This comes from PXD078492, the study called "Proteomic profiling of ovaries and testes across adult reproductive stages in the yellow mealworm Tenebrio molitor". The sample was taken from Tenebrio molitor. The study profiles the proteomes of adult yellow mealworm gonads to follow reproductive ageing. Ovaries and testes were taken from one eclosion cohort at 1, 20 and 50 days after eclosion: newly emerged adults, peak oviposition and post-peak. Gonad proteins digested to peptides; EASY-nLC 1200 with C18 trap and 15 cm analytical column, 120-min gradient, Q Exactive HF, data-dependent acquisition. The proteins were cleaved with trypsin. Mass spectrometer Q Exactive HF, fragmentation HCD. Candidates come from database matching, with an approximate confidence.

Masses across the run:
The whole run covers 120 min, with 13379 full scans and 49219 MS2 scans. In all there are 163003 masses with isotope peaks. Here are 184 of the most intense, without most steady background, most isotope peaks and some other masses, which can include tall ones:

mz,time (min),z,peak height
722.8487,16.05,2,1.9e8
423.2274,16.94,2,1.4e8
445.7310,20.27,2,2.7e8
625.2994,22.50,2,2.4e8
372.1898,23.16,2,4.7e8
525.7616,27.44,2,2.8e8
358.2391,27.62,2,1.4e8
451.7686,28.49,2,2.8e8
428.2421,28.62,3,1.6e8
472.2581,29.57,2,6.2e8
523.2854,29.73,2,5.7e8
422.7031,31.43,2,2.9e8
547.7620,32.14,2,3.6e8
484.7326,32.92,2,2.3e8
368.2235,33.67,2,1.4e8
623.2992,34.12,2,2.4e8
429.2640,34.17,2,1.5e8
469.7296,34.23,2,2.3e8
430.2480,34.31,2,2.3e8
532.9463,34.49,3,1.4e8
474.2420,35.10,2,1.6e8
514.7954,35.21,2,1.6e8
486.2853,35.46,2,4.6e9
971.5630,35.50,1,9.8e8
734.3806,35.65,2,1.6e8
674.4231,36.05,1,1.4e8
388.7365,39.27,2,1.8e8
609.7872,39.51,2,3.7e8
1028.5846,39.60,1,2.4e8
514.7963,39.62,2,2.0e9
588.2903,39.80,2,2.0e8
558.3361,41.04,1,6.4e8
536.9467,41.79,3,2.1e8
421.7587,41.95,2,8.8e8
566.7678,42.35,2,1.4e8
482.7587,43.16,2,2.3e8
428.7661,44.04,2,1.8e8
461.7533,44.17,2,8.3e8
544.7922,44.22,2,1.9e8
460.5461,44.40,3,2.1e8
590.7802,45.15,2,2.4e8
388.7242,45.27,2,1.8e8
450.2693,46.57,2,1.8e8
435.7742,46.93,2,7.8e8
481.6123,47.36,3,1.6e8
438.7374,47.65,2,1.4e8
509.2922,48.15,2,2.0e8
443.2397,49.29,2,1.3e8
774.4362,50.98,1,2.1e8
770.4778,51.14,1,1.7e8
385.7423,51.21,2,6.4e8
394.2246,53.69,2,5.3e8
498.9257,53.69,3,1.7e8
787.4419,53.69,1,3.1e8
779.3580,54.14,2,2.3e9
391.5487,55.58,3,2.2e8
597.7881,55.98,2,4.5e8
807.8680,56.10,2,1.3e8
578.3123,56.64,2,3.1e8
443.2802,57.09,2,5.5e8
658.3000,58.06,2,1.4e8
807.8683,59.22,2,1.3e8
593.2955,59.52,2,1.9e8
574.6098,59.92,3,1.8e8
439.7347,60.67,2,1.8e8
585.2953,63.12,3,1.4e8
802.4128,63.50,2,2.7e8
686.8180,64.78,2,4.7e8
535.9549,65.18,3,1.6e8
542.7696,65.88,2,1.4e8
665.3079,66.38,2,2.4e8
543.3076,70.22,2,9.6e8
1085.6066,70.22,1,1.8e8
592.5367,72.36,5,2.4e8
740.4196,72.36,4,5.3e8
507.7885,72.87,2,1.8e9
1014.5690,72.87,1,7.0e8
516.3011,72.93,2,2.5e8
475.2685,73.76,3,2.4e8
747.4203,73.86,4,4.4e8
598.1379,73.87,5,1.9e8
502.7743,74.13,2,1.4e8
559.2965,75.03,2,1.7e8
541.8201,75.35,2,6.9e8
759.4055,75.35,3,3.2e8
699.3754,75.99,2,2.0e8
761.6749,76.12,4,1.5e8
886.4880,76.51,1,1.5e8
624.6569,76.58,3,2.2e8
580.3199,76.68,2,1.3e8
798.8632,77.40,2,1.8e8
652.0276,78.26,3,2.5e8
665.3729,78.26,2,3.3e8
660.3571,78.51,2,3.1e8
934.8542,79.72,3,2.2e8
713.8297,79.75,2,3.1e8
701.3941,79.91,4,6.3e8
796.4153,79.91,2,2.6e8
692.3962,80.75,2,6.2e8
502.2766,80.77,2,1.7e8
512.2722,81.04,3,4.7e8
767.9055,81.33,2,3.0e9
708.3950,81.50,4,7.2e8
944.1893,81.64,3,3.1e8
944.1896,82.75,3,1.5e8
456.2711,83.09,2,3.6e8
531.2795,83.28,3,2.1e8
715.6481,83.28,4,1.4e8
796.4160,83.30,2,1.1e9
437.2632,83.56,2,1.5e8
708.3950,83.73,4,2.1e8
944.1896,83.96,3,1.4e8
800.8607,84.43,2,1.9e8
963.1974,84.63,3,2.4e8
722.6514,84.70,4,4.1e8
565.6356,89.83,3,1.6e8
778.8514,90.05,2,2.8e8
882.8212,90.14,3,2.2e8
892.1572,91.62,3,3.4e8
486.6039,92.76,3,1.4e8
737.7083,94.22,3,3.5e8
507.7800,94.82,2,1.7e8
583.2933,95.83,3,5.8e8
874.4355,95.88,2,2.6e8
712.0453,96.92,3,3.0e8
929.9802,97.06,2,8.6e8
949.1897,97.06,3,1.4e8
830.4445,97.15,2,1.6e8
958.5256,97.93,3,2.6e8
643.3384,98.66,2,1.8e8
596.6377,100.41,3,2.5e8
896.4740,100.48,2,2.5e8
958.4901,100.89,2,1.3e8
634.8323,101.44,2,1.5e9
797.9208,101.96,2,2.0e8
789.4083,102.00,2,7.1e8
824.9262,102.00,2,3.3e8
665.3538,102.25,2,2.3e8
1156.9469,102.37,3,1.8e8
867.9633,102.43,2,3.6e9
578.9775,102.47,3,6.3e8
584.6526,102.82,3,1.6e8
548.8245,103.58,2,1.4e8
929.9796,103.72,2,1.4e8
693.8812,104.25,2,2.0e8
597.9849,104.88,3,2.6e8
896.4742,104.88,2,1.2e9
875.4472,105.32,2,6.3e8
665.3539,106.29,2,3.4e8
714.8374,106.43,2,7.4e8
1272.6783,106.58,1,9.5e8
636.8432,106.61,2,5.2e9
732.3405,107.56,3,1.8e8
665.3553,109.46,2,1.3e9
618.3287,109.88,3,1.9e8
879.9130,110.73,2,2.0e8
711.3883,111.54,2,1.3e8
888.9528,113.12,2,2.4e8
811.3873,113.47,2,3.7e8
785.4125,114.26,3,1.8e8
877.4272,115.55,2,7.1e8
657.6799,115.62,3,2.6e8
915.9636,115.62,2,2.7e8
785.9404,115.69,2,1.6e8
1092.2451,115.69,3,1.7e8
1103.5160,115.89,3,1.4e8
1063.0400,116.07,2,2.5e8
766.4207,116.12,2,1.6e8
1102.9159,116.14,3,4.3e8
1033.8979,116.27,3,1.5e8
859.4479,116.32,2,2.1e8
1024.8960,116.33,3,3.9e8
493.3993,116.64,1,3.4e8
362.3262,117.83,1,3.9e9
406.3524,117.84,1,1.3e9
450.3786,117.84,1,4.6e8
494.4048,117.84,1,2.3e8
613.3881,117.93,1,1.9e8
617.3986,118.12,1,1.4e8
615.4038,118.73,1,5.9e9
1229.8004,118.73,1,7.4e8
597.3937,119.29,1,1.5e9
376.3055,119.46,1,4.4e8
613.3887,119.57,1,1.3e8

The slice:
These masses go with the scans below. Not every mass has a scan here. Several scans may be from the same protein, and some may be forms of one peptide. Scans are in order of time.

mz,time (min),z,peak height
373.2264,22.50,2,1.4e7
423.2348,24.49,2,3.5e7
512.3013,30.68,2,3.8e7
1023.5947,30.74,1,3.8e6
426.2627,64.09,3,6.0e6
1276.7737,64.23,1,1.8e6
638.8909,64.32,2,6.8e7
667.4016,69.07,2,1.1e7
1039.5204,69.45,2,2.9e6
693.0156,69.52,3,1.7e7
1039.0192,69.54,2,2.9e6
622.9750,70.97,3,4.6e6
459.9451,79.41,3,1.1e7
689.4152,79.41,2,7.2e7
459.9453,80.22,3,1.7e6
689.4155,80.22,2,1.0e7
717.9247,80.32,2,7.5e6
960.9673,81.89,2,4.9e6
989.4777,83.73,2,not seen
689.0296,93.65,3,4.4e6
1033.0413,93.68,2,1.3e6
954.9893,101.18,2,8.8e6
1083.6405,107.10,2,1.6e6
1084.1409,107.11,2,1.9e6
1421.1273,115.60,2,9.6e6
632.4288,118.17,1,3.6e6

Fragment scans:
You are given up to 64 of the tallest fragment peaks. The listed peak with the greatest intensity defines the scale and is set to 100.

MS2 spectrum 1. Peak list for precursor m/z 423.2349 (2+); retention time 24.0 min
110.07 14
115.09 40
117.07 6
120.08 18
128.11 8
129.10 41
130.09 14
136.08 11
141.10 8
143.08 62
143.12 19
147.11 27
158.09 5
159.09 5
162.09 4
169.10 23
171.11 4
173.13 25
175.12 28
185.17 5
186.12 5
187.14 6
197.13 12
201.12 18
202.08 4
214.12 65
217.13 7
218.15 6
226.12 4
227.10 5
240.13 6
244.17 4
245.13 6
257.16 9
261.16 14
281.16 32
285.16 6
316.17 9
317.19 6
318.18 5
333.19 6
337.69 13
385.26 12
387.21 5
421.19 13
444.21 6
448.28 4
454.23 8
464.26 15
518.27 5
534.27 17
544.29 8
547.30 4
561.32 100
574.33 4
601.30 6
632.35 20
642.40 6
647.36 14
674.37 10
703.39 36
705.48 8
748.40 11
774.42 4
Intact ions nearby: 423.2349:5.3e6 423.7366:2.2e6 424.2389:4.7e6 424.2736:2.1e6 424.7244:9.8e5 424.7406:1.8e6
Marked peaks: 175.12 is y(1) +R | 317.19 is y(3) +AA | 464.26 is y(4) +F | 561.32 is y(5) +P | 281.16 is y(5)++ | 632.35 is y(6) +A | 703.39 is y(7) +A | 774.42 is y(8) +A | 143.08 is b(2) +AA | 214.12 is b(3) +A | 285.16 is b(4) +A | 158.09 is y(1)-NH3 | 544.29 is y(5)-NH3 | 115.09 is a(2) | 186.12 is a(3) | 257.16 is a(4) | 141.10 is internal AP-CO | 169.10 is internal AP | 217.13 is internal PF-CO | 240.13 is internal AAP | 245.13 is internal PF | 316.17 is internal APF | 120.08 is imm. F
Peptide call: AAAAPFAAR [very high]
Source protein: Uncharacterized protein (GEV33_006682, A0A8J6HK45)

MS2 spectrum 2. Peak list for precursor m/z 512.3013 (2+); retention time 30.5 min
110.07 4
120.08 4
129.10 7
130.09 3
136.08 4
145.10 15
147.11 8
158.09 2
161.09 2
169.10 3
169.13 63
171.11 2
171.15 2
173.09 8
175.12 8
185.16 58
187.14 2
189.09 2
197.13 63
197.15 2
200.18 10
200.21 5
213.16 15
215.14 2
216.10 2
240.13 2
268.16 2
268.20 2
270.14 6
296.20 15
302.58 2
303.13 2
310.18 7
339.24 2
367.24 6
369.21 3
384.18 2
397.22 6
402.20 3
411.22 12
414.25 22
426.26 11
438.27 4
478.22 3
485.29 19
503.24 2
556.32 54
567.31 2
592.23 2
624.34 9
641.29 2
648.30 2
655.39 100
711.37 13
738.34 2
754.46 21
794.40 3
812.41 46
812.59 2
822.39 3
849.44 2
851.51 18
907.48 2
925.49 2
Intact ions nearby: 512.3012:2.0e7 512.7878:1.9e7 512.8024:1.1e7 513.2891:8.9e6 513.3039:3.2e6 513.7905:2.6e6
Marked peaks: 175.12 is y(1) +R | 414.25 is y(4) +PAA | 485.29 is y(5) +A | 556.32 is y(6) +A | 655.39 is y(7) +V | 754.46 is y(8) +V | 851.51 is y(9) +P | 426.26 is y(9)++ | 173.09 is b(2) +TA | 270.14 is b(3) +P | 369.21 is b(4) +V | 158.09 is y(1)-NH3 | 397.22 is y(4)-NH3 | 145.10 is a(2) | 169.10 is internal AP | 169.13 is internal PV-CO | 171.11 is internal VA | 197.13 is internal PV | 240.13 is internal AAP | 268.16 is internal APV | 296.20 is internal PVV | 367.24 is internal APVV
Peptide call: TAPVVAAPAAR [very high]
Source protein: Uncharacterized protein (GEV33_006682, A0A8J6HK45)
Apparently also in the isolation window: VITSGGVTYK/2 at m/z 512.79, with 147.11 is y(1) | 213.16 is b(2) | 310.18 is y(2) | 411.22 is y(3) | 567.31 is y(5) | 624.34 is y(6) | 711.37 is y(7) | 812.41 is y(8)

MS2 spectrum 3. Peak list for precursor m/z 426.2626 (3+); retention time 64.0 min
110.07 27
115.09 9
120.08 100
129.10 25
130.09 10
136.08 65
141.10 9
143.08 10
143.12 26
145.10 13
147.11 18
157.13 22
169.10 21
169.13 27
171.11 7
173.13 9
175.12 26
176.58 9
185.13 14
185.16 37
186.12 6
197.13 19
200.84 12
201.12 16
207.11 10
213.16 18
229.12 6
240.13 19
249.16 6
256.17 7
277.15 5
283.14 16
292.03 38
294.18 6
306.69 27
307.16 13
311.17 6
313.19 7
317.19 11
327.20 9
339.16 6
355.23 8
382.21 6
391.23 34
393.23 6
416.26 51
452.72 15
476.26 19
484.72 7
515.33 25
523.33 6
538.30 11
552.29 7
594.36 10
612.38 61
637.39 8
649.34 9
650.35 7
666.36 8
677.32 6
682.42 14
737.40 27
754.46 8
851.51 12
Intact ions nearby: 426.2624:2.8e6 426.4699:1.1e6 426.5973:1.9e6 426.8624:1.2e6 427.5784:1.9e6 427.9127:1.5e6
Marked peaks: 175.12 is y(1) +R | 317.19 is y(3) +AA | 416.26 is y(4) +V | 515.33 is y(5) +V | 612.38 is y(6) +P | 306.69 is y(6)++ | 754.46 is y(8) +AA | 851.51 is y(9) +P | 213.16 is b(2) +VL | 355.23 is b(4) +AA | 523.33 is b(6) +AP | 594.36 is b(7) +A | 185.16 is a(2) | 240.13 is internal AAP | 256.17 is internal LAA | 311.17 is internal AAAP | 327.20 is internal LAAA
Peptide call: VLAAAPAAPVVAAR [very high]
Source protein: Uncharacterized protein (GEV33_006682, A0A8J6HK45)

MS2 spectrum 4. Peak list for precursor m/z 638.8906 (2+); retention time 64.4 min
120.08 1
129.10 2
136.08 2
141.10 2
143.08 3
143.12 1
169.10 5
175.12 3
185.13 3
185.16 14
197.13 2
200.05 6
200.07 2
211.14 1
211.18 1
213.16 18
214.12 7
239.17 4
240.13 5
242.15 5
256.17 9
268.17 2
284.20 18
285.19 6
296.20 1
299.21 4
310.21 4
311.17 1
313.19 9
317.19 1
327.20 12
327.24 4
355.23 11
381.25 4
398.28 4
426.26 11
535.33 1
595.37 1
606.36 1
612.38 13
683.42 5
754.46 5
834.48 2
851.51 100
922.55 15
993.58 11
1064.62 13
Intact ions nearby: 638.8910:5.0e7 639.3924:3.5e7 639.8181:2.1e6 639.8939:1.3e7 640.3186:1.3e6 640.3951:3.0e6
The same neutral mass as scan 3, at another charge and at about the same time. The peaks in common include scan 3's b(2), b(4), y(1), y(3), y(6), y(8) and y(9).
Marked peaks: 175.12 is y(1) +R | 317.19 is y(3) +AA | 612.38 is y(6) +PVV | 683.42 is y(7) +A | 754.46 is y(8) +A | 851.51 is y(9) +P | 426.26 is y(9)++ | 922.55 is y(10) +A | 993.58 is y(11) +A | 1064.62 is y(12) +A | 213.16 is b(2) +VL | 284.20 is b(3) +A | 355.23 is b(4) +A | 834.48 is y(9)-NH3 | 185.16 is a(2) | 327.24 is a(4) | 141.10 is internal AP-CO | 143.08 is internal AA | 169.10 is internal AP | 185.13 is internal LA | 197.13 is internal PV | 214.12 is internal AAA | 240.13 is internal AAP | 242.15 is internal VAA | 256.17 is internal LAA | 268.17 is internal APV | 296.20 is internal PVV | 311.17 is internal AAAP | 327.20 is internal LAAA | 535.33 is internal PAAPVV
Peptide call: VLAAAPAAPVVAAR [very high]
Source protein: Uncharacterized protein (GEV33_006682, A0A8J6HK45)

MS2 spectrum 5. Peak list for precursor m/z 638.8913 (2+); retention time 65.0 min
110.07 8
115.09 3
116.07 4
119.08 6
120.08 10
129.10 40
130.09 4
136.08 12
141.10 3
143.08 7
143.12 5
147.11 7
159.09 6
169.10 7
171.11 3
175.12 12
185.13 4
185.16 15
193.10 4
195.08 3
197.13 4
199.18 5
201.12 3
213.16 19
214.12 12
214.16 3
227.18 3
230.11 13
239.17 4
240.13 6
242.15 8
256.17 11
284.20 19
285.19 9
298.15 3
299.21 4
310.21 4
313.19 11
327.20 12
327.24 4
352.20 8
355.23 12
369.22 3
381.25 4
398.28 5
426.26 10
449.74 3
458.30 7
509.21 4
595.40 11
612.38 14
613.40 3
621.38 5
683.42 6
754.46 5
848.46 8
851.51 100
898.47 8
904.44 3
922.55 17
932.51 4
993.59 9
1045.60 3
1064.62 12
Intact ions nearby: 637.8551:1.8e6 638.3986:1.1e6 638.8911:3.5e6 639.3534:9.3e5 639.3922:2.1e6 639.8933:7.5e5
The same precursor as scan 4. Recurring here: scan 4's y(6), y(7), y(8), y(9), y(9)++, y(10), y(11) and y(12).
Marked peaks: 175.12 is y(1) +R | 612.38 is y(6) | 683.42 is y(7) +A | 754.46 is y(8) +A | 851.51 is y(9) +P | 426.26 is y(9)++ | 922.55 is y(10) +A | 993.59 is y(11) +A | 1064.62 is y(12) +A | 213.16 is b(2) +VL | 284.20 is b(3) +A | 355.23 is b(4) +A | 185.16 is a(2) | 327.24 is a(4) | 115.09 is internal AA-CO | 141.10 is internal AP-CO | 143.08 is internal AA | 143.12 is internal VA-CO | 169.10 is internal AP | 171.11 is internal VA | 185.13 is internal LA | 197.13 is internal PV | 214.12 is internal AAA | 240.13 is internal AAP | 242.15 is internal VAA | 256.17 is internal LAA | 327.20 is internal LAAA
Peptide call: VLAAAPAAPVVAAR [very high]
Source protein: Uncharacterized protein (GEV33_006682, A0A8J6HK45)

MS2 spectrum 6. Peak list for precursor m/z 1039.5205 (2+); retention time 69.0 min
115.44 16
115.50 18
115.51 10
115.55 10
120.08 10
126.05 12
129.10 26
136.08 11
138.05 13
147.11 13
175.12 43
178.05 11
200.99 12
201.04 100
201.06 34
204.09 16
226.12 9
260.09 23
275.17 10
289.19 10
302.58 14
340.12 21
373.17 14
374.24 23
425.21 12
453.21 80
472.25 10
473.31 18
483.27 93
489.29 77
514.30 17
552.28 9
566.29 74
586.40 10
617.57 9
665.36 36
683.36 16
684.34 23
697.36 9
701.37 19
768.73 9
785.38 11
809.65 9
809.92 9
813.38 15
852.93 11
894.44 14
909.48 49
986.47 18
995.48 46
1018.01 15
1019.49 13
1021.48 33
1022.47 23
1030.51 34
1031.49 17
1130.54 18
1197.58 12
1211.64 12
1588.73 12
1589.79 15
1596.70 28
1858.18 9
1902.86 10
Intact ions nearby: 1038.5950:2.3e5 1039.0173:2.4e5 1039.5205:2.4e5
Marked peaks: 175.12 is y(1) +R | 489.29 is y(4) +GTR | 701.37 is y(6) +PD | 852.93 is y(15)++ | 909.48 is y(16)++ +I | 260.09 is b(3) +SGD | 373.17 is b(4) +I | 785.38 is b(8) | 1588.73 is b(15) | 683.36 is y(6)-H2O | 684.34 is y(6)-NH3 | 813.38 is y(7)-NH3 | 1130.54 is b(11)-H2O | 1030.51 is prec-NH3++ | 136.08 is imm. Y
Peptide call: SGDIVQGQYSLVEPDGTRR at M+1 [high]
Source protein: Uncharacterized protein (GEV33_006682, A0A8J6HK45)

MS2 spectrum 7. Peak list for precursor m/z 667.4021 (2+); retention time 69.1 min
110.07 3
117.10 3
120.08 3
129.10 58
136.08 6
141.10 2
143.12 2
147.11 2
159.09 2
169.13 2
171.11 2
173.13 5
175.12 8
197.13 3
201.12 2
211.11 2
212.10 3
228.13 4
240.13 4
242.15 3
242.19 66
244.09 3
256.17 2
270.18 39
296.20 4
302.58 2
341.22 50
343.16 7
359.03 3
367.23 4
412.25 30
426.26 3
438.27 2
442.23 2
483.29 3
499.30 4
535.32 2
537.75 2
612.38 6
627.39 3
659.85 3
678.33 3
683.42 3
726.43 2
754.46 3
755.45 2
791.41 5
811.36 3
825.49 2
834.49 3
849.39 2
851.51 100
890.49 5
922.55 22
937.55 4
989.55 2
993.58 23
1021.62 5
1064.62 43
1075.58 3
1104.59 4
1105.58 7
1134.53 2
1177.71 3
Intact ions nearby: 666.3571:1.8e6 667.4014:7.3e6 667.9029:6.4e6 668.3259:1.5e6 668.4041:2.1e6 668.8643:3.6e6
Relative to scan 5, the neutral mass is about 57.02 Da heavier. Recurring here: scan 5's y(6), y(7), y(8), y(9), y(9)++, y(10), y(11) and y(12). Moved by the same mass: that scan's b(2) to 270.18, b(3) to 341.22, b(4) to 412.25.
Marked peaks: 175.12 is y(1) +R | 612.38 is y(6) | 683.42 is y(7) +A | 754.46 is y(8) +A | 851.51 is y(9) +P | 426.26 is y(9)++ | 922.55 is y(10) +A | 993.58 is y(11) +A | 1064.62 is y(12) +A | 1177.71 is y(13) +L | 270.18 is b(2) +[Carbamidomethyl]-VL | 341.22 is b(3) +A | 412.25 is b(4) +A | 483.29 is b(5) +A | 129.10 is a(1) | 242.19 is a(2) | 143.12 is internal VA-CO | 169.13 is internal PV-CO | 171.11 is internal VA | 197.13 is internal PV | 240.13 is internal AAP | 256.17 is internal LAA | 296.20 is internal PVV | 367.23 is internal APVV | 438.27 is internal PVVAA | 535.32 is internal PAAPVV
Peptide call: [Carbamidomethyl]-VLAAAPAAPVVAAR [high]
Source protein: Uncharacterized protein (GEV33_006682, A0A8J6HK45)

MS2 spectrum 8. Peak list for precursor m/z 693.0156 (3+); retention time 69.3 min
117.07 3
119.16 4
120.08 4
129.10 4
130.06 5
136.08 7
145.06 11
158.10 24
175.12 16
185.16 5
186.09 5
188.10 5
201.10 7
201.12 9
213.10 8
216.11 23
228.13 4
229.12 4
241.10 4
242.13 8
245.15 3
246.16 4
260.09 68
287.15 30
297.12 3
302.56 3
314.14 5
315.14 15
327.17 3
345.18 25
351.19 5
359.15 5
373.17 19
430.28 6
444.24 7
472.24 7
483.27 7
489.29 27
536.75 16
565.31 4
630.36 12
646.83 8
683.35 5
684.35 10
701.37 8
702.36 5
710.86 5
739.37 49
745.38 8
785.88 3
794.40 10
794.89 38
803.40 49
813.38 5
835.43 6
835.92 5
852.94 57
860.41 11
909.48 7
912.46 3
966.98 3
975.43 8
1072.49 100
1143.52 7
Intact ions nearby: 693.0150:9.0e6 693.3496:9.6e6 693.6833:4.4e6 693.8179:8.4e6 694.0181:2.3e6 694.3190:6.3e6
Marked peaks: 175.12 is y(1) +R | 489.29 is y(4) +GTR | 245.15 is y(4)++ | 701.37 is y(6) +PD | 351.19 is y(6)++ | 646.83 is y(11)++ | 710.86 is y(12)++ +Q | 739.37 is y(13)++ +G | 803.40 is y(14)++ +Q | 852.94 is y(15)++ +V | 909.48 is y(16)++ +I | 966.98 is y(17)++ +D | 145.06 is b(2) +SG | 260.09 is b(3) +D | 373.17 is b(4) +I | 472.24 is b(5) +V | 683.35 is y(6)-H2O | 813.38 is y(7)-NH3 | 912.46 is y(8)-NH3 | 794.40 is y(14)-H2O++ | 794.89 is y(14)-NH3++ | 117.07 is a(2) | 345.18 is a(4) | 444.24 is a(5) | 186.09 is internal QG | 201.12 is internal SL | 228.13 is internal VQ | 229.12 is internal DI | 136.08 is imm. Y
Peptide call: SGDIVQGQYSLVEPDGTRR [very high]
Source protein: Uncharacterized protein (GEV33_006682, A0A8J6HK45)

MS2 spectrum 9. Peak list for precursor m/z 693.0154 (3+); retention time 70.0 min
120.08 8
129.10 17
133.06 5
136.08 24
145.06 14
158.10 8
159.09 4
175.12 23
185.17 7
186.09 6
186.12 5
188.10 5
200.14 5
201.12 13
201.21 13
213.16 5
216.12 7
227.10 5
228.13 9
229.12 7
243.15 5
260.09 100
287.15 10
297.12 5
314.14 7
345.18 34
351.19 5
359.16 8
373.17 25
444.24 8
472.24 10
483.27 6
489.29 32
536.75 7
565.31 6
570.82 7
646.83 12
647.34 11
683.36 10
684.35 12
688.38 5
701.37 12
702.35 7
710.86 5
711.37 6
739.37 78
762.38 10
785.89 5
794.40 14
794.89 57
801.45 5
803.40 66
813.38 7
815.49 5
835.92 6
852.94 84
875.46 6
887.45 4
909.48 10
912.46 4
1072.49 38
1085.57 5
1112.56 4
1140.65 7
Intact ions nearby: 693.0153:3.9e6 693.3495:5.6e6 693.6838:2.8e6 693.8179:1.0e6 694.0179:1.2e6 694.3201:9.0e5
The same precursor as scan 8. Shared peaks include that scan's y(6), y(6)++, y(11)++, y(12)++, y(13)++, y(14)++, y(15)++ and y(16)++.
Marked peaks: 175.12 is y(1) +R | 489.29 is y(4) +GTR | 701.37 is y(6) +PD | 351.19 is y(6)++ | 646.83 is y(11)++ | 710.86 is y(12)++ +Q | 739.37 is y(13)++ +G | 803.40 is y(14)++ +Q | 852.94 is y(15)++ +V | 909.48 is y(16)++ +I | 145.06 is b(2) +SG | 260.09 is b(3) +D | 373.17 is b(4) +I | 472.24 is b(5) +V | 683.36 is y(6)-H2O | 813.38 is y(7)-NH3 | 912.46 is y(8)-NH3 | 1112.56 is y(10)-NH3 | 702.35 is y(12)-NH3++ | 794.40 is y(14)-H2O++ | 794.89 is y(14)-NH3++ | 345.18 is a(4) | 444.24 is a(5) | 185.17 is internal IV-CO | 186.09 is internal QG | 200.14 is internal VQ-CO | 201.12 is internal SL | 213.16 is internal IV | 227.10 is internal EP | 228.13 is internal VQ | 229.12 is internal DI | 136.08 is imm. Y | 711.37 is y(12)++ iso1
Peptide call: SGDIVQGQYSLVEPDGTRR [very high]
Source protein: Uncharacterized protein (GEV33_006682, A0A8J6HK45)

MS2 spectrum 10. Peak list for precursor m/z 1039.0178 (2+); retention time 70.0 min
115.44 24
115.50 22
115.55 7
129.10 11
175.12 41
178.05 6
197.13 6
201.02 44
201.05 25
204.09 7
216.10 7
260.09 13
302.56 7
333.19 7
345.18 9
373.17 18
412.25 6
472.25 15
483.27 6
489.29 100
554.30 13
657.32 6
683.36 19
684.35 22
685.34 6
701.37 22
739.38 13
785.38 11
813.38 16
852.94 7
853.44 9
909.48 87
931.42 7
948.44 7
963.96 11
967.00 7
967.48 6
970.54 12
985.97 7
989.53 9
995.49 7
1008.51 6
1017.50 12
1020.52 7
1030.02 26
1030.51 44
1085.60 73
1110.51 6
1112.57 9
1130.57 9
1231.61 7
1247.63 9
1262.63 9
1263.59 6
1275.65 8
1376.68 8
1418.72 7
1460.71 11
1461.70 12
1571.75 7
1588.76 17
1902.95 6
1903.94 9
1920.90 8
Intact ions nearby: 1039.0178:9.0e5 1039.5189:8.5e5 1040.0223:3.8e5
The same neutral mass as scan 9, in a different charge state and at about the same time. Shared peaks include that scan's b(4), b(5), y(1), y(4), y(6), y(13)++, y(15)++ and y(16)++.
Marked peaks: 175.12 is y(1) +R | 489.29 is y(4) +GTR | 701.37 is y(6) +PD | 739.38 is y(13)++ | 852.94 is y(15)++ +VQ | 909.48 is y(16)++ +I | 967.00 is y(17)++ +D | 260.09 is b(3) +SGD | 373.17 is b(4) +I | 472.25 is b(5) +V | 657.32 is b(7) +QG | 785.38 is b(8) +Q | 948.44 is b(9) +Y | 1247.63 is b(12) +SLV | 1376.68 is b(13) +E | 1588.76 is b(15) +PD | 1902.95 is b(18) +GTR | 683.36 is y(6)-H2O | 684.35 is y(6)-NH3 | 813.38 is y(7)-NH3 | 1112.57 is y(10)-NH3 | 1275.65 is y(11)-NH3 | 1460.71 is y(13)-NH3 | 931.42 is b(9)-NH3 | 1130.57 is b(11)-H2O | 345.18 is a(4) | 1030.02 is prec-H2O++ | 1030.51 is prec-NH3++ | 853.44 is y(15)++ iso1 | 1461.70 is y(13)-NH3 iso1 | 1903.94 is b(18) iso1
Peptide call: SGDIVQGQYSLVEPDGTRR [very high]
Source protein: Uncharacterized protein (GEV33_006682, A0A8J6HK45)

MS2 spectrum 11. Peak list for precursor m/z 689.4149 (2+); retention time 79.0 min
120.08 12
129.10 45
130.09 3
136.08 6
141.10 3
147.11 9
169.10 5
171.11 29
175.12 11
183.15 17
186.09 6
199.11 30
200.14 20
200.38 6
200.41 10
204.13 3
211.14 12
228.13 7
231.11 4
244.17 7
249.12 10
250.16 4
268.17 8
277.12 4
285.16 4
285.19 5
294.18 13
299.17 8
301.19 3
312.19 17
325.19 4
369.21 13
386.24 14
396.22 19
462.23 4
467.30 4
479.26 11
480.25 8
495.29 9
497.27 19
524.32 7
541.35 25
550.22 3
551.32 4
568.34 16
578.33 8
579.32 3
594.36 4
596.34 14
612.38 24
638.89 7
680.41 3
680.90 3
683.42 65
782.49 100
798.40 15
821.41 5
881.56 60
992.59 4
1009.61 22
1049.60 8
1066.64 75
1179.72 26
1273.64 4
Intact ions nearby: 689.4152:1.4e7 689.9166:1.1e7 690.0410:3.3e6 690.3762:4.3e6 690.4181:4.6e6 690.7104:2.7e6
Marked peaks: 175.12 is y(1) +R | 541.35 is y(5) | 612.38 is y(6) +A | 683.42 is y(7) +A | 782.49 is y(8) +V | 881.56 is y(9) +V | 1009.61 is y(10) +Q | 1066.64 is y(11) +G | 1179.72 is y(12) +L | 638.89 is y(13)++ +P | 199.11 is b(2) +TP | 312.19 is b(3) +L | 369.21 is b(4) +G | 497.27 is b(5) +Q | 596.34 is b(6) +V | 524.32 is y(5)-NH3 | 992.59 is y(10)-NH3 | 1049.60 is y(11)-NH3 | 294.18 is b(3)-H2O | 479.26 is b(5)-H2O | 480.25 is b(5)-NH3 | 578.33 is b(6)-H2O | 171.11 is a(2) | 568.34 is a(6) | 680.41 is prec-H2O++ | 680.90 is prec-NH3++ | 141.10 is internal AP-CO | 169.10 is internal AP | 183.15 is internal PL-CO | 186.09 is internal GQ | 200.14 is internal QV-CO | 211.14 is internal PL | 228.13 is internal QV | 268.17 is internal PLG | 285.16 is internal GQV | 299.17 is internal LGQ | 396.22 is internal PLGQ | 495.29 is internal PLGQV | 594.36 is internal PLGQVV
Peptide call: TPLGQVVAAPVVAR [very high]
Source protein: Uncharacterized protein (GEV33_006682, A0A8J6HK45)

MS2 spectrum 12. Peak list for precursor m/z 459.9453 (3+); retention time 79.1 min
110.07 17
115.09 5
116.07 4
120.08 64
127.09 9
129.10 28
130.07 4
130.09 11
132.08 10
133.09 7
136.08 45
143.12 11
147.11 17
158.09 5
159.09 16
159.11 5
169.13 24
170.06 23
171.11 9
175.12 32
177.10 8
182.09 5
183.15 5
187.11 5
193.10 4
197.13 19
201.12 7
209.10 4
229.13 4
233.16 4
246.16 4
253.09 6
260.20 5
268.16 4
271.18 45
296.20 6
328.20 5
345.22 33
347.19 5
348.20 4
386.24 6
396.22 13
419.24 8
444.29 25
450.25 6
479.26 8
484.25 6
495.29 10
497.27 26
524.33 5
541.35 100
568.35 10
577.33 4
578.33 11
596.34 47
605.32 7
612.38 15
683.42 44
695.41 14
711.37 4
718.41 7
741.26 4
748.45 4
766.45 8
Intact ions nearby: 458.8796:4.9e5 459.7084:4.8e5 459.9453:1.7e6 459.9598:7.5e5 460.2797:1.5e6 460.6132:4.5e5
The same neutral mass as scan 11, at another charge and at about the same time. Shared peaks include that scan's b(5), b(6), y(1), y(5), y(6) and y(7).
Marked peaks: 175.12 is y(1) +R | 246.16 is y(2) +A | 345.22 is y(3) +V | 444.29 is y(4) +V | 541.35 is y(5) +P | 271.18 is y(5)++ | 612.38 is y(6) +A | 683.42 is y(7) +A | 497.27 is b(5) | 596.34 is b(6) +V | 695.41 is b(7) +V | 766.45 is b(8) +A | 158.09 is y(1)-NH3 | 229.13 is y(2)-NH3 | 328.20 is y(3)-NH3 | 479.26 is b(5)-H2O | 578.33 is b(6)-H2O | 171.11 is a(2) | 568.35 is a(6) | 169.13 is internal PV-CO | 197.13 is internal PV | 268.16 is internal PLG | 296.20 is internal PVV | 396.22 is internal PLGQ | 495.29 is internal PLGQV
Peptide call: TPLGQVVAAPVVAR [very high]
Source protein: Uncharacterized protein (GEV33_006682, A0A8J6HK45)

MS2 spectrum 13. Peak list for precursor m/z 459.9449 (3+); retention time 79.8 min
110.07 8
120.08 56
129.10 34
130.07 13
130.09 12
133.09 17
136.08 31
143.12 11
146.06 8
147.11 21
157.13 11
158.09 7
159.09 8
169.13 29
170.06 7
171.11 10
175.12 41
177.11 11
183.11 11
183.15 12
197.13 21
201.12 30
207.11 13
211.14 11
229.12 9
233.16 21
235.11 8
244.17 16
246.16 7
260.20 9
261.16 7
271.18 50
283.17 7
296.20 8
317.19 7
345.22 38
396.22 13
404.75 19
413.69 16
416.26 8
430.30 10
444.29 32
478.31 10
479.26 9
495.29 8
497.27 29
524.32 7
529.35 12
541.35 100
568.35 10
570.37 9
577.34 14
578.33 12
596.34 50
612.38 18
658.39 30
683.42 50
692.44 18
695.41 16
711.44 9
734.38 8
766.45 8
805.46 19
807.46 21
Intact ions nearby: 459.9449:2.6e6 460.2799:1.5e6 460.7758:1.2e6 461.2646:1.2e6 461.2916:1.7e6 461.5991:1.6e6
Same precursor as scan 12. Recurring here: that scan's y(1), y(2), y(3), y(4), y(5), y(5)++, y(6) and y(7).
Marked peaks: 175.12 is y(1) +R | 246.16 is y(2) +A | 345.22 is y(3) +V | 444.29 is y(4) +V | 541.35 is y(5) +P | 271.18 is y(5)++ | 612.38 is y(6) +A | 683.42 is y(7) +A | 497.27 is b(5) | 596.34 is b(6) +V | 695.41 is b(7) +V | 766.45 is b(8) +A | 158.09 is y(1)-NH3 | 524.32 is y(5)-NH3 | 479.26 is b(5)-H2O | 578.33 is b(6)-H2O | 171.11 is a(2) | 568.35 is a(6) | 169.13 is internal PV-CO | 183.15 is internal PL-CO | 197.13 is internal PV | 211.14 is internal PL | 296.20 is internal PVV | 396.22 is internal PLGQ | 495.29 is internal PLGQV
Peptide call: TPLGQVVAAPVVAR [very high]
Source protein: Uncharacterized protein (GEV33_006682, A0A8J6HK45)

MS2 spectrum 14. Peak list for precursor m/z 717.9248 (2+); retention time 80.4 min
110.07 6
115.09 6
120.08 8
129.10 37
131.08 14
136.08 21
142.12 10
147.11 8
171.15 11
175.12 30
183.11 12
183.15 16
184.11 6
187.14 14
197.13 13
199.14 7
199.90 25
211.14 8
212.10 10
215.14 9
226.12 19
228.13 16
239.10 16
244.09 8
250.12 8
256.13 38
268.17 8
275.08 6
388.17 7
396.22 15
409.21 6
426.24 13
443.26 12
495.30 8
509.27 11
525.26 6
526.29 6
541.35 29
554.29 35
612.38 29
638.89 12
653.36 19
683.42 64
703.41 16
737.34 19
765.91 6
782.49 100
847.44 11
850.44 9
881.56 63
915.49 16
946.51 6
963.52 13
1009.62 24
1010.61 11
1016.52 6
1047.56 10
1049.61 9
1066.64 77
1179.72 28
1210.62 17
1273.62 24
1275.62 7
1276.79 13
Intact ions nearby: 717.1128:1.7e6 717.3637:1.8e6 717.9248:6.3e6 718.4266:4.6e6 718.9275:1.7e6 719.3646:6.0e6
Against scan 11, the neutral mass is about 57.02 Da heavier. The peaks in common include that scan's y(6), y(7), y(8), y(9), y(10), y(11), y(12) and y(13)++. Moved by the same mass: scan 11's b(2) to 256.13, b(4) to 426.24, b(5) to 554.29, b(6) to 653.36.
Marked peaks: 175.12 is y(1) +R | 541.35 is y(5) | 612.38 is y(6) +A | 683.42 is y(7) +A | 782.49 is y(8) +V | 881.56 is y(9) +V | 1009.62 is y(10) +Q | 1066.64 is y(11) +G | 1179.72 is y(12) +L | 638.89 is y(13)++ +P | 256.13 is b(2) +[Carbamidomethyl]-TP | 426.24 is b(4) +LG | 554.29 is b(5) +Q | 653.36 is b(6) +V | 1049.61 is y(11)-NH3 | 131.08 is a(1) | 228.13 is a(2) | 171.15 is internal VV-CO | 183.15 is internal PL-CO | 197.13 is internal PV | 199.14 is internal VV | 211.14 is internal PL | 268.17 is internal PLG | 396.22 is internal PLGQ
Peptide call: [Carbamidomethyl]-TPLGQVVAAPVVAR [moderate]
Source protein: Uncharacterized protein (GEV33_006682, A0A8J6HK45), if the peptide is right

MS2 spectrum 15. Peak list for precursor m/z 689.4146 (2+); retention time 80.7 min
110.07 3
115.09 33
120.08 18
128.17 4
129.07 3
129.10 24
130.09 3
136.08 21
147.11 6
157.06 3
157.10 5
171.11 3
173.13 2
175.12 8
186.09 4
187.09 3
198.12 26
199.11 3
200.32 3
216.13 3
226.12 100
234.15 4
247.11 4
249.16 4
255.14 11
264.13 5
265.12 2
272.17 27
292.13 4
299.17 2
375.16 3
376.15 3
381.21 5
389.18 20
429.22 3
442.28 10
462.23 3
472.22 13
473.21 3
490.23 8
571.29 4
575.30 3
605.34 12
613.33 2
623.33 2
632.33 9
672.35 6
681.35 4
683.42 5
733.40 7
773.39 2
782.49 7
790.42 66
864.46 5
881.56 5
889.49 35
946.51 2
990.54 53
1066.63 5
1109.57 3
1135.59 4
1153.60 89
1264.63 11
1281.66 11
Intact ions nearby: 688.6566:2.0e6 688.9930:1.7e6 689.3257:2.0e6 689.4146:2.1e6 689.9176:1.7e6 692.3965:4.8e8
Same precursor as scan 11, but 2 min later. Recurring here: that scan's b(2), y(1), y(7), y(8), y(9) and y(11).
Marked peaks: 175.12 is y(1) +R | 683.42 is y(7) | 782.49 is y(8) +V | 881.56 is y(9) +V | 1066.63 is y(11) +GQ | 199.11 is b(2) +TP | 171.11 is a(2)
Peptide call: TPLGQVVAAPVVAR [high]
Source protein: Uncharacterized protein (GEV33_006682, A0A8J6HK45)

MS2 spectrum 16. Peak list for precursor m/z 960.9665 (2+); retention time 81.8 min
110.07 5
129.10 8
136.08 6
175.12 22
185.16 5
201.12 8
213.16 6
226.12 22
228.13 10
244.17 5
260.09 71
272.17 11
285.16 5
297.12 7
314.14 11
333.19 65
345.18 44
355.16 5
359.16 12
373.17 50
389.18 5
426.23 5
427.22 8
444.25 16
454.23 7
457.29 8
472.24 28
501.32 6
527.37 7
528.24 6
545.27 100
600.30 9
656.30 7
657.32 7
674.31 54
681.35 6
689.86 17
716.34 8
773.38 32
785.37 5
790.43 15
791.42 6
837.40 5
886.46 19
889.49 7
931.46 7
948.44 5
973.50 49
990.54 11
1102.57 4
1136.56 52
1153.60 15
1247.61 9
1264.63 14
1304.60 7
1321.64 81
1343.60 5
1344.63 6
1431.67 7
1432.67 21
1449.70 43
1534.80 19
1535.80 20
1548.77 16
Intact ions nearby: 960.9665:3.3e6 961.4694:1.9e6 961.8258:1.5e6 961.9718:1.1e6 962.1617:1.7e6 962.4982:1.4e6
Compared with scan 10, this peptide measures about 156.10 Da lighter. Recurring here: that scan's b(3), b(4), b(5), b(7), b(8), b(9) and y(1). Shifted by that mass: that scan's y(4) to 333.19 (y(3) here), y(6) to 545.27 (y(5) here).
Marked peaks: 175.12 is y(1) +R | 333.19 is y(3) +GT | 545.27 is y(5) +PD | 674.31 is y(6) +E | 773.38 is y(7) +V | 886.46 is y(8) +L | 973.50 is y(9) +S | 1136.56 is y(10) +Y | 1264.63 is y(11) +Q | 1321.64 is y(12) +G | 1449.70 is y(13) +Q | 1548.77 is y(14) +V | 260.09 is b(3) +SGD | 373.17 is b(4) +I | 472.24 is b(5) +V | 600.30 is b(6) +Q | 657.32 is b(7) +G | 785.37 is b(8) +Q | 948.44 is b(9) +Y | 528.24 is y(5)-NH3 | 656.30 is y(6)-H2O | 1304.60 is y(12)-NH3 | 1432.67 is y(13)-NH3 | 716.34 is y(13)-H2O++ | 355.16 is b(4)-H2O | 454.23 is b(5)-H2O | 345.18 is a(4) | 444.25 is a(5) | 185.16 is internal IV-CO | 201.12 is internal SL | 213.16 is internal IV | 228.13 is internal VQ | 285.16 is internal VQG | 136.08 is imm. Y
Peptide call: SGDIVQGQYSLVEPDGTR [very high]
Source protein: Uncharacterized protein (GEV33_006682, A0A8J6HK45)

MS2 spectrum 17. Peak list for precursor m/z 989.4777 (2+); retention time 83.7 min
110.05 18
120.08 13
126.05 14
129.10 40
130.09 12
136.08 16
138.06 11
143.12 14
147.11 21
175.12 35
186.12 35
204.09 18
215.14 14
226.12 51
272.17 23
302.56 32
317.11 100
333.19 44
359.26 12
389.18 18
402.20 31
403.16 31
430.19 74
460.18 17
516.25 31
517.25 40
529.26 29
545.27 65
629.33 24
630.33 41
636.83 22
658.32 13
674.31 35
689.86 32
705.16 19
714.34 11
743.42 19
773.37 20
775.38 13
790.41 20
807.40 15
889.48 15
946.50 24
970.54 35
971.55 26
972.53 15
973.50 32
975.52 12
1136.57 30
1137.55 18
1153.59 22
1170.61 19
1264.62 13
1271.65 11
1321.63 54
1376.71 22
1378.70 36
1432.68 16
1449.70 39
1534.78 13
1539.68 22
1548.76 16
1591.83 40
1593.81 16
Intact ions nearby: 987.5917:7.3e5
Against scan 16, this peptide measures about 57.02 Da heavier. Recurring here: scan 16's y(6), y(7), y(9), y(10), y(11), y(12), y(13) and y(14). Moved by the same mass: scan 16's b(3) to 317.11, b(4) to 430.19, b(5) to 529.26, b(7) to 714.34.
Marked peaks: 175.12 is y(1) +R | 333.19 is y(3) +GT | 545.27 is y(5) +PD | 674.31 is y(6) +E | 773.37 is y(7) +V | 973.50 is y(9) +SL | 1136.57 is y(10) +Y | 1264.62 is y(11) +Q | 1321.63 is y(12) +G | 1449.70 is y(13) +Q | 1548.76 is y(14) +V | 317.11 is b(3) +[Carbamidomethyl]-SGD | 430.19 is b(4) +I | 529.26 is b(5) +V | 714.34 is b(7) +QG | 1432.68 is y(13)-NH3 | 402.20 is a(4) | 136.08 is imm. Y
Peptide call: [Carbamidomethyl]-SGDIVQGQYSLVEPDGTR [moderate]; else SGD[Carbamidomethyl]IVQGQYSLVEPDGTR [very low]
The doubt is over which residue is modified.
Source protein: Uncharacterized protein (GEV33_006682, A0A8J6HK45), if the peptide is right

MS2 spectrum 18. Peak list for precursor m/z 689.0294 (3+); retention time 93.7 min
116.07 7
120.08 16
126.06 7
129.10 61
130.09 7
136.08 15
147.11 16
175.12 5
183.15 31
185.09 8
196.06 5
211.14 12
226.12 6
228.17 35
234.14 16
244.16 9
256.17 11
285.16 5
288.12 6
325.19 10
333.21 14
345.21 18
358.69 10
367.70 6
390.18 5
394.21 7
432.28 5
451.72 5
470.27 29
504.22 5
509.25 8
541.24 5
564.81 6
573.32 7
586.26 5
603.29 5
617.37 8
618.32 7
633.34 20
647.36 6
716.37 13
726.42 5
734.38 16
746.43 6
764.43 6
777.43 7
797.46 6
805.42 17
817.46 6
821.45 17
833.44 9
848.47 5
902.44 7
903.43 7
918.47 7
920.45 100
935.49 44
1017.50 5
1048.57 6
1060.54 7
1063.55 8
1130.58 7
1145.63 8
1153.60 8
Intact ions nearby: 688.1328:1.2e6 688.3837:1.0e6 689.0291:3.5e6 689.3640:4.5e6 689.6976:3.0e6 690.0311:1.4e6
Marked peaks: 147.11 is y(1) +K | 234.14 is y(2) +S | 333.21 is y(3) +V | 432.28 is y(4) +V | 617.37 is y(6) +NA | 764.43 is y(7) +F | 821.45 is y(8) +G | 935.49 is y(9) +N | 1048.57 is y(10) +I | 1145.63 is y(11) +P | 573.32 is y(11)++ | 470.27 is b(4) | 633.34 is b(5) +Y | 734.38 is b(6) +T | 367.70 is b(6)++ | 805.42 is b(7) +A | 920.45 is b(8) +D | 1017.50 is b(9) +P | 509.25 is b(9)++ | 1130.58 is b(10) +I | 129.10 is y(1)-H2O | 130.09 is y(1)-NH3 | 918.47 is y(9)-NH3 | 564.81 is y(11)-NH3++ | 120.08 is b(2)-NH3++ | 716.37 is b(6)-H2O | 358.69 is b(6)-H2O++ | 394.21 is b(7)-H2O++ | 902.44 is b(8)-H2O | 903.43 is b(8)-NH3 | 451.72 is b(8)-H2O++ | 777.43 is a(7) | 183.15 is internal PI-CO | 211.14 is internal PI | 285.16 is internal ING | 288.12 is internal TAD | 325.19 is internal PIN | 390.18 is internal GFNA | 136.08 is imm. Y
Peptide call: RVVDYTADPINGFNAVVSK [very high]
Source protein: Uncharacterized protein (GEV33_006682, A0A8J6HK45)

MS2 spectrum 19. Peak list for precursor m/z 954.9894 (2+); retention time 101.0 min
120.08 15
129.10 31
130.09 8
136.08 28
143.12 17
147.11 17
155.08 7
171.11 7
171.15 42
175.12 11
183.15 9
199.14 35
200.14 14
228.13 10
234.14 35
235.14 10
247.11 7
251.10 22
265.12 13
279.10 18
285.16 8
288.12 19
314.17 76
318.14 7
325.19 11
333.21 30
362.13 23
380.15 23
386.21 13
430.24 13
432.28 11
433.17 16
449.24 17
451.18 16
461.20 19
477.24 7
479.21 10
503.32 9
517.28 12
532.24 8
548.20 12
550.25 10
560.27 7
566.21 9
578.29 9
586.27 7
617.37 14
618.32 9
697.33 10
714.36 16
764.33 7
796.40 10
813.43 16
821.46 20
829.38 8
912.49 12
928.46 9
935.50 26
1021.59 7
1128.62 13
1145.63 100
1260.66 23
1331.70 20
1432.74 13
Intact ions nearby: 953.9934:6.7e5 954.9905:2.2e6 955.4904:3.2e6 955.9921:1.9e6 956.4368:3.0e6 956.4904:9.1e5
Relative to scan 18, the neutral mass is about 156.10 Da lighter. Shared peaks include that scan's y(1), y(2), y(3), y(4), y(6), y(8), y(9) and y(11). Moved by the same mass: scan 18's b(4) to 314.17 (b(3) here), b(5) to 477.24 (b(4) here), b(6) to 578.29 (b(5) here).
Marked peaks: 147.11 is y(1) +K | 234.14 is y(2) +S | 333.21 is y(3) +V | 432.28 is y(4) +V | 503.32 is y(5) +A | 617.37 is y(6) +N | 821.46 is y(8) +GF | 935.50 is y(9) +N | 1145.63 is y(11) +PI | 1260.66 is y(12) +D | 1331.70 is y(13) +A | 1432.74 is y(14) +T | 199.14 is b(2) +VV | 314.17 is b(3) +D | 477.24 is b(4) +Y | 578.29 is b(5) +T | 129.10 is y(1)-H2O | 130.09 is y(1)-NH3 | 1128.62 is y(11)-NH3 | 560.27 is b(5)-H2O | 171.15 is a(2) | 449.24 is a(4) | 143.12 is internal AV-CO | 171.11 is internal AV | 200.14 is internal IN-CO | 228.13 is internal IN | 247.11 is internal YT-H2O | 251.10 is internal DY-CO | 265.12 is internal YT | 279.10 is internal DY | 285.16 is internal ING | 288.12 is internal TAD | 325.19 is internal PIN | 362.13 is internal DYT-H2O | 380.15 is internal DYT | 451.18 is internal DYTA | 479.21 is internal VDYT | 120.08 is imm. F | 136.08 is imm. Y
Peptide call: VVDYTADPINGFNAVVSK [very high]
Source protein: Uncharacterized protein (GEV33_006682, A0A8J6HK45)

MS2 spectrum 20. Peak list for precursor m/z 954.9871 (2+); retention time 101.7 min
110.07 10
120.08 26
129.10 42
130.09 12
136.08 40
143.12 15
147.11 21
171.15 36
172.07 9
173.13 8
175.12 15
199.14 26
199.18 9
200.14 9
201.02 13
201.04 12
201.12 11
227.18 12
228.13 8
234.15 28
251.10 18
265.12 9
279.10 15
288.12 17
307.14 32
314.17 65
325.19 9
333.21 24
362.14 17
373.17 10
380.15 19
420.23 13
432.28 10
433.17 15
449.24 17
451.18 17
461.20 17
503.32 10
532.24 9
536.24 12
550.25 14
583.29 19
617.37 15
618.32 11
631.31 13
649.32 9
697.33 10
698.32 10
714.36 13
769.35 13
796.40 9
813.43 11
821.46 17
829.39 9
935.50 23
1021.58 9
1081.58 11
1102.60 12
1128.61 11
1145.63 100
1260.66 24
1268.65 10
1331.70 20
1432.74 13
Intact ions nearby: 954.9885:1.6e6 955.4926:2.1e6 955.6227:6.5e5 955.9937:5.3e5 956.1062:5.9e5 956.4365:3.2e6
The same precursor as scan 19. The peaks in common include scan 19's y(5), y(6), y(8), y(9), y(11), y(12), y(13) and y(14).
Marked peaks: 147.11 is y(1) +K | 234.15 is y(2) +S | 333.21 is y(3) +V | 503.32 is y(5) +AV | 617.37 is y(6) +N | 821.46 is y(8) +GF | 935.50 is y(9) +N | 1145.63 is y(11) +PI | 1260.66 is y(12) +D | 1331.70 is y(13) +A | 1432.74 is y(14) +T | 199.14 is b(2) +VV | 314.17 is b(3) +D | 649.32 is b(6) +YTA | 129.10 is y(1)-H2O | 130.09 is y(1)-NH3 | 1128.61 is y(11)-NH3 | 631.31 is b(6)-H2O | 171.15 is a(2) | 172.07 is internal NG | 200.14 is internal IN-CO | 228.13 is internal IN | 251.10 is internal DY-CO | 265.12 is internal YT | 279.10 is internal DY | 288.12 is internal TAD | 325.19 is internal PIN | 362.14 is internal DYT-H2O | 380.15 is internal DYT | 451.18 is internal DYTA | 120.08 is imm. F | 136.08 is imm. Y
Peptide call: VVDYTADPINGFNAVVSK [very high]
Source protein: Uncharacterized protein (GEV33_006682, A0A8J6HK45)

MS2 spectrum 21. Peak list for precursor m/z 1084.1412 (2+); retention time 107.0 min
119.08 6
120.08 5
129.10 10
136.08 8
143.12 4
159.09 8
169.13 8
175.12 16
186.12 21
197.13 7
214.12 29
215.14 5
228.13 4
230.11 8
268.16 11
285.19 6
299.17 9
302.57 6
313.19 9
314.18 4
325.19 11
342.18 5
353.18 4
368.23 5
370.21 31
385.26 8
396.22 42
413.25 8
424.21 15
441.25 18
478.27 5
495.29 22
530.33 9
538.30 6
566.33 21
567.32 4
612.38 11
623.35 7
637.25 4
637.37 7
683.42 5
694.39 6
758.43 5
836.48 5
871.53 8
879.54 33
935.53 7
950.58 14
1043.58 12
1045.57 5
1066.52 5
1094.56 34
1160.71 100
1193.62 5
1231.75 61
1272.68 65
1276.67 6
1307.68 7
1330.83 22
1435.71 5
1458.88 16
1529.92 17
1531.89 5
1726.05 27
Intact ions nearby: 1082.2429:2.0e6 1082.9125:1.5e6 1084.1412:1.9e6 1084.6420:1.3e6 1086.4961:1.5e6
Marked peaks: 175.12 is y(1) +R | 612.38 is y(6) | 683.42 is y(7) +A | 879.54 is y(9) +PV | 950.58 is y(10) +A | 1160.71 is y(12) +PI | 1231.75 is y(13) +A | 1330.83 is y(14) +V | 1458.88 is y(15) +Q | 1529.92 is y(16) +A | 1726.05 is y(18) +PV | 214.12 is b(3) +GGV | 313.19 is b(4) +V | 370.21 is b(5) +G | 441.25 is b(6) +A | 538.30 is b(7) +P | 637.37 is b(8) +V | 836.48 is b(10) +AQ | 935.53 is b(11) +V | 186.12 is a(3) | 285.19 is a(4) | 413.25 is a(6) | 169.13 is internal PV-CO | 197.13 is internal PV | 228.13 is internal QV | 268.16 is internal APV | 299.17 is internal VAQ | 325.19 is internal VGAP | 396.22 is internal PVAQ | 495.29 is internal PVAQV | 566.33 is internal PVAQVA
Peptide call: GGVVGAPVAQVAPIAPVAPVAVAR at M+1 [very high]
Source protein: Uncharacterized protein (GEV33_006682, A0A8J6HK45)

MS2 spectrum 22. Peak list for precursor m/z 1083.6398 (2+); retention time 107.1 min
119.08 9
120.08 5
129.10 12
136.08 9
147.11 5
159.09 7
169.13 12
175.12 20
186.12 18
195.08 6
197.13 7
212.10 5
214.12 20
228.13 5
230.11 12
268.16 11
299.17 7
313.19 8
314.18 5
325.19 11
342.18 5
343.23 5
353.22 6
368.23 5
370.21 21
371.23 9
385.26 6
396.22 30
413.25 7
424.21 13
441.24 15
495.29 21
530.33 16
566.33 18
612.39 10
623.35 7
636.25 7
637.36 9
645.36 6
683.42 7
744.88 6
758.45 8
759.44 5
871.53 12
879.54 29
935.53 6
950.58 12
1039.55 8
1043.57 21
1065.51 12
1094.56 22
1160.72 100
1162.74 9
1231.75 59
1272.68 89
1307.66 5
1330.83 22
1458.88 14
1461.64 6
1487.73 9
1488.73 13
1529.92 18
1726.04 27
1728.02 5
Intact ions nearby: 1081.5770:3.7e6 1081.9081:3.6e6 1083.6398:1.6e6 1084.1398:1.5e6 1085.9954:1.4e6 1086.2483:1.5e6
Marked peaks: 175.12 is y(1) +R | 612.39 is y(6) | 683.42 is y(7) +A | 879.54 is y(9) +PV | 950.58 is y(10) +A | 1160.72 is y(12) +PI | 1231.75 is y(13) +A | 1330.83 is y(14) +V | 1458.88 is y(15) +Q | 1529.92 is y(16) +A | 1726.04 is y(18) +PV | 214.12 is b(3) +GGV | 313.19 is b(4) +V | 370.21 is b(5) +G | 441.24 is b(6) +A | 637.36 is b(8) +PV | 935.53 is b(11) +AQV | 186.12 is a(3) | 413.25 is a(6) | 169.13 is internal PV-CO | 197.13 is internal PV | 228.13 is internal QV | 268.16 is internal APV | 299.17 is internal VAQ | 325.19 is internal VGAP | 396.22 is internal PVAQ | 495.29 is internal PVAQV | 566.33 is internal PVAQVA
Peptide call: GGVVGAPVAQVAPIAPVAPVAVAR [very high]
Source protein: Uncharacterized protein (GEV33_006682, A0A8J6HK45)

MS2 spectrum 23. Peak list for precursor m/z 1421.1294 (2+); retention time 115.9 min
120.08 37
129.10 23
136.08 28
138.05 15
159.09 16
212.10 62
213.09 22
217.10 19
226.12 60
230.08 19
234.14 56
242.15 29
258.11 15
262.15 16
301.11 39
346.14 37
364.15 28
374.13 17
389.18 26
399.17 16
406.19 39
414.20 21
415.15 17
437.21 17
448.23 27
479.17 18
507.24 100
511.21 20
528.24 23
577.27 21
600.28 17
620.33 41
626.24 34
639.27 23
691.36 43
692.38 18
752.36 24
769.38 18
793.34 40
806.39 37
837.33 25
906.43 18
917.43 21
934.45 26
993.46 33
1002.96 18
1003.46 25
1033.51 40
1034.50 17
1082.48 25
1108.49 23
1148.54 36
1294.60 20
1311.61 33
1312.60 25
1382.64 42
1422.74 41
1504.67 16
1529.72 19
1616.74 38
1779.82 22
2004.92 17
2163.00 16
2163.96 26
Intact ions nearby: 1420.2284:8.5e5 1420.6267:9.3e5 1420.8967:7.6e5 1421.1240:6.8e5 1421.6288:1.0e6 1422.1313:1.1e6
Marked peaks: 234.14 is y(2) +SK | 406.19 is y(4) +GD | 507.24 is y(5) +T | 620.33 is y(6) +I | 691.36 is y(7) +A | 806.39 is y(8) +D | 934.45 is y(9) +Q | 1033.51 is y(10) +V | 1148.54 is y(11) +D | 1311.61 is y(12) +Y | 1382.64 is y(13) +A | 1529.72 is y(14) +F | 1616.74 is y(15) +S | 1779.82 is y(16) +Y | 2004.92 is y(18) +PQ | 1002.96 is y(18)++ | 364.15 is b(3) +FSE | 511.21 is b(4) +F | 626.24 is b(5) +D | 837.33 is b(7) +PN | 129.10 is y(1)-H2O | 917.43 is y(9)-NH3 | 217.10 is b(2)-H2O | 346.14 is b(3)-H2O | 212.10 is internal PN | 213.09 is internal DP | 226.12 is internal PQ | 389.18 is internal PQY | 414.20 is internal VQDA | 437.21 is internal PNPQ | 479.17 is internal SEFD | 600.28 is internal PNPQY | 120.08 is imm. F | 136.08 is imm. Y | 1003.46 is y(18)++ iso1
Peptide call: FSEFDPNPQYSFAYDVQDAITGDSK [very high]
Source protein: Uncharacterized protein (GEV33_006682, A0A8J6HK45)

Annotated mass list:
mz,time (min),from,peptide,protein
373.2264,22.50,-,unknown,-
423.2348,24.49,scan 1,AAAAPFAAR,Uncharacterized protein (A0A8J6HK45)
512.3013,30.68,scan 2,TAPVVAAPAAR,Uncharacterized protein (A0A8J6HK45)
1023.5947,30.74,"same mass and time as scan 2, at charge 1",TAPVVAAPAAR,Uncharacterized protein (A0A8J6HK45)
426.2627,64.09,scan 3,VLAAAPAAPVVAAR,Uncharacterized protein (A0A8J6HK45)
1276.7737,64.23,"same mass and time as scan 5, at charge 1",VLAAAPAAPVVAAR,Uncharacterized protein (A0A8J6HK45)
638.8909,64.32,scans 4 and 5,VLAAAPAAPVVAAR,Uncharacterized protein (A0A8J6HK45)
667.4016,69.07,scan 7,[Carbamidomethyl]-VLAAAPAAPVVAAR,Uncharacterized protein (A0A8J6HK45)
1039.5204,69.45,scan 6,SGDIVQGQYSLVEPDGTRR at M+1,Uncharacterized protein (A0A8J6HK45)
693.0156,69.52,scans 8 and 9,SGDIVQGQYSLVEPDGTRR,Uncharacterized protein (A0A8J6HK45)
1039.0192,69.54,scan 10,SGDIVQGQYSLVEPDGTRR,Uncharacterized protein (A0A8J6HK45)
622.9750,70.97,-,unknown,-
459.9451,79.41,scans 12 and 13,TPLGQVVAAPVVAR,Uncharacterized protein (A0A8J6HK45)
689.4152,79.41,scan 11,TPLGQVVAAPVVAR,Uncharacterized protein (A0A8J6HK45)
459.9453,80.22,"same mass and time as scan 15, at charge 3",TPLGQVVAAPVVAR,Uncharacterized protein (A0A8J6HK45)
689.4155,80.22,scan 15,TPLGQVVAAPVVAR,Uncharacterized protein (A0A8J6HK45)
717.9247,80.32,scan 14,[Carbamidomethyl]-TPLGQVVAAPVVAR (uncertain),"Uncharacterized protein (A0A8J6HK45), if the peptide is right"
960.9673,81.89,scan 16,SGDIVQGQYSLVEPDGTR,Uncharacterized protein (A0A8J6HK45)
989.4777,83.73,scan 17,[Carbamidomethyl]-SGDIVQGQYSLVEPDGTR (uncertain),"Uncharacterized protein (A0A8J6HK45), if the peptide is right"
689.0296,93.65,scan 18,RVVDYTADPINGFNAVVSK,Uncharacterized protein (A0A8J6HK45)
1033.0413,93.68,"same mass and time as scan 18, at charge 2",RVVDYTADPINGFNAVVSK,Uncharacterized protein (A0A8J6HK45)
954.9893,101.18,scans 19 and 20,VVDYTADPINGFNAVVSK,Uncharacterized protein (A0A8J6HK45)
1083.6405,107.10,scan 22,GGVVGAPVAQVAPIAPVAPVAVAR,Uncharacterized protein (A0A8J6HK45)
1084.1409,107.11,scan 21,GGVVGAPVAQVAPIAPVAPVAVAR at M+1,Uncharacterized protein (A0A8J6HK45)
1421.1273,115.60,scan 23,FSEFDPNPQYSFAYDVQDAITGDSK,Uncharacterized protein (A0A8J6HK45)
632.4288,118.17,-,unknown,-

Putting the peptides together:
- Scans 1, 2, 3, 4, 5, 6, 7, 8, 9, 10, 11, 12, 13, 15, 16, 18, 19, 20, 21, 22 and 23: 10 peptides of Uncharacterized protein (GEV33_006682, A0A8J6HK45). These scans cover residues 17-65 and 72-156 of its 225 residues. Scans 14 and 17 may belong here too.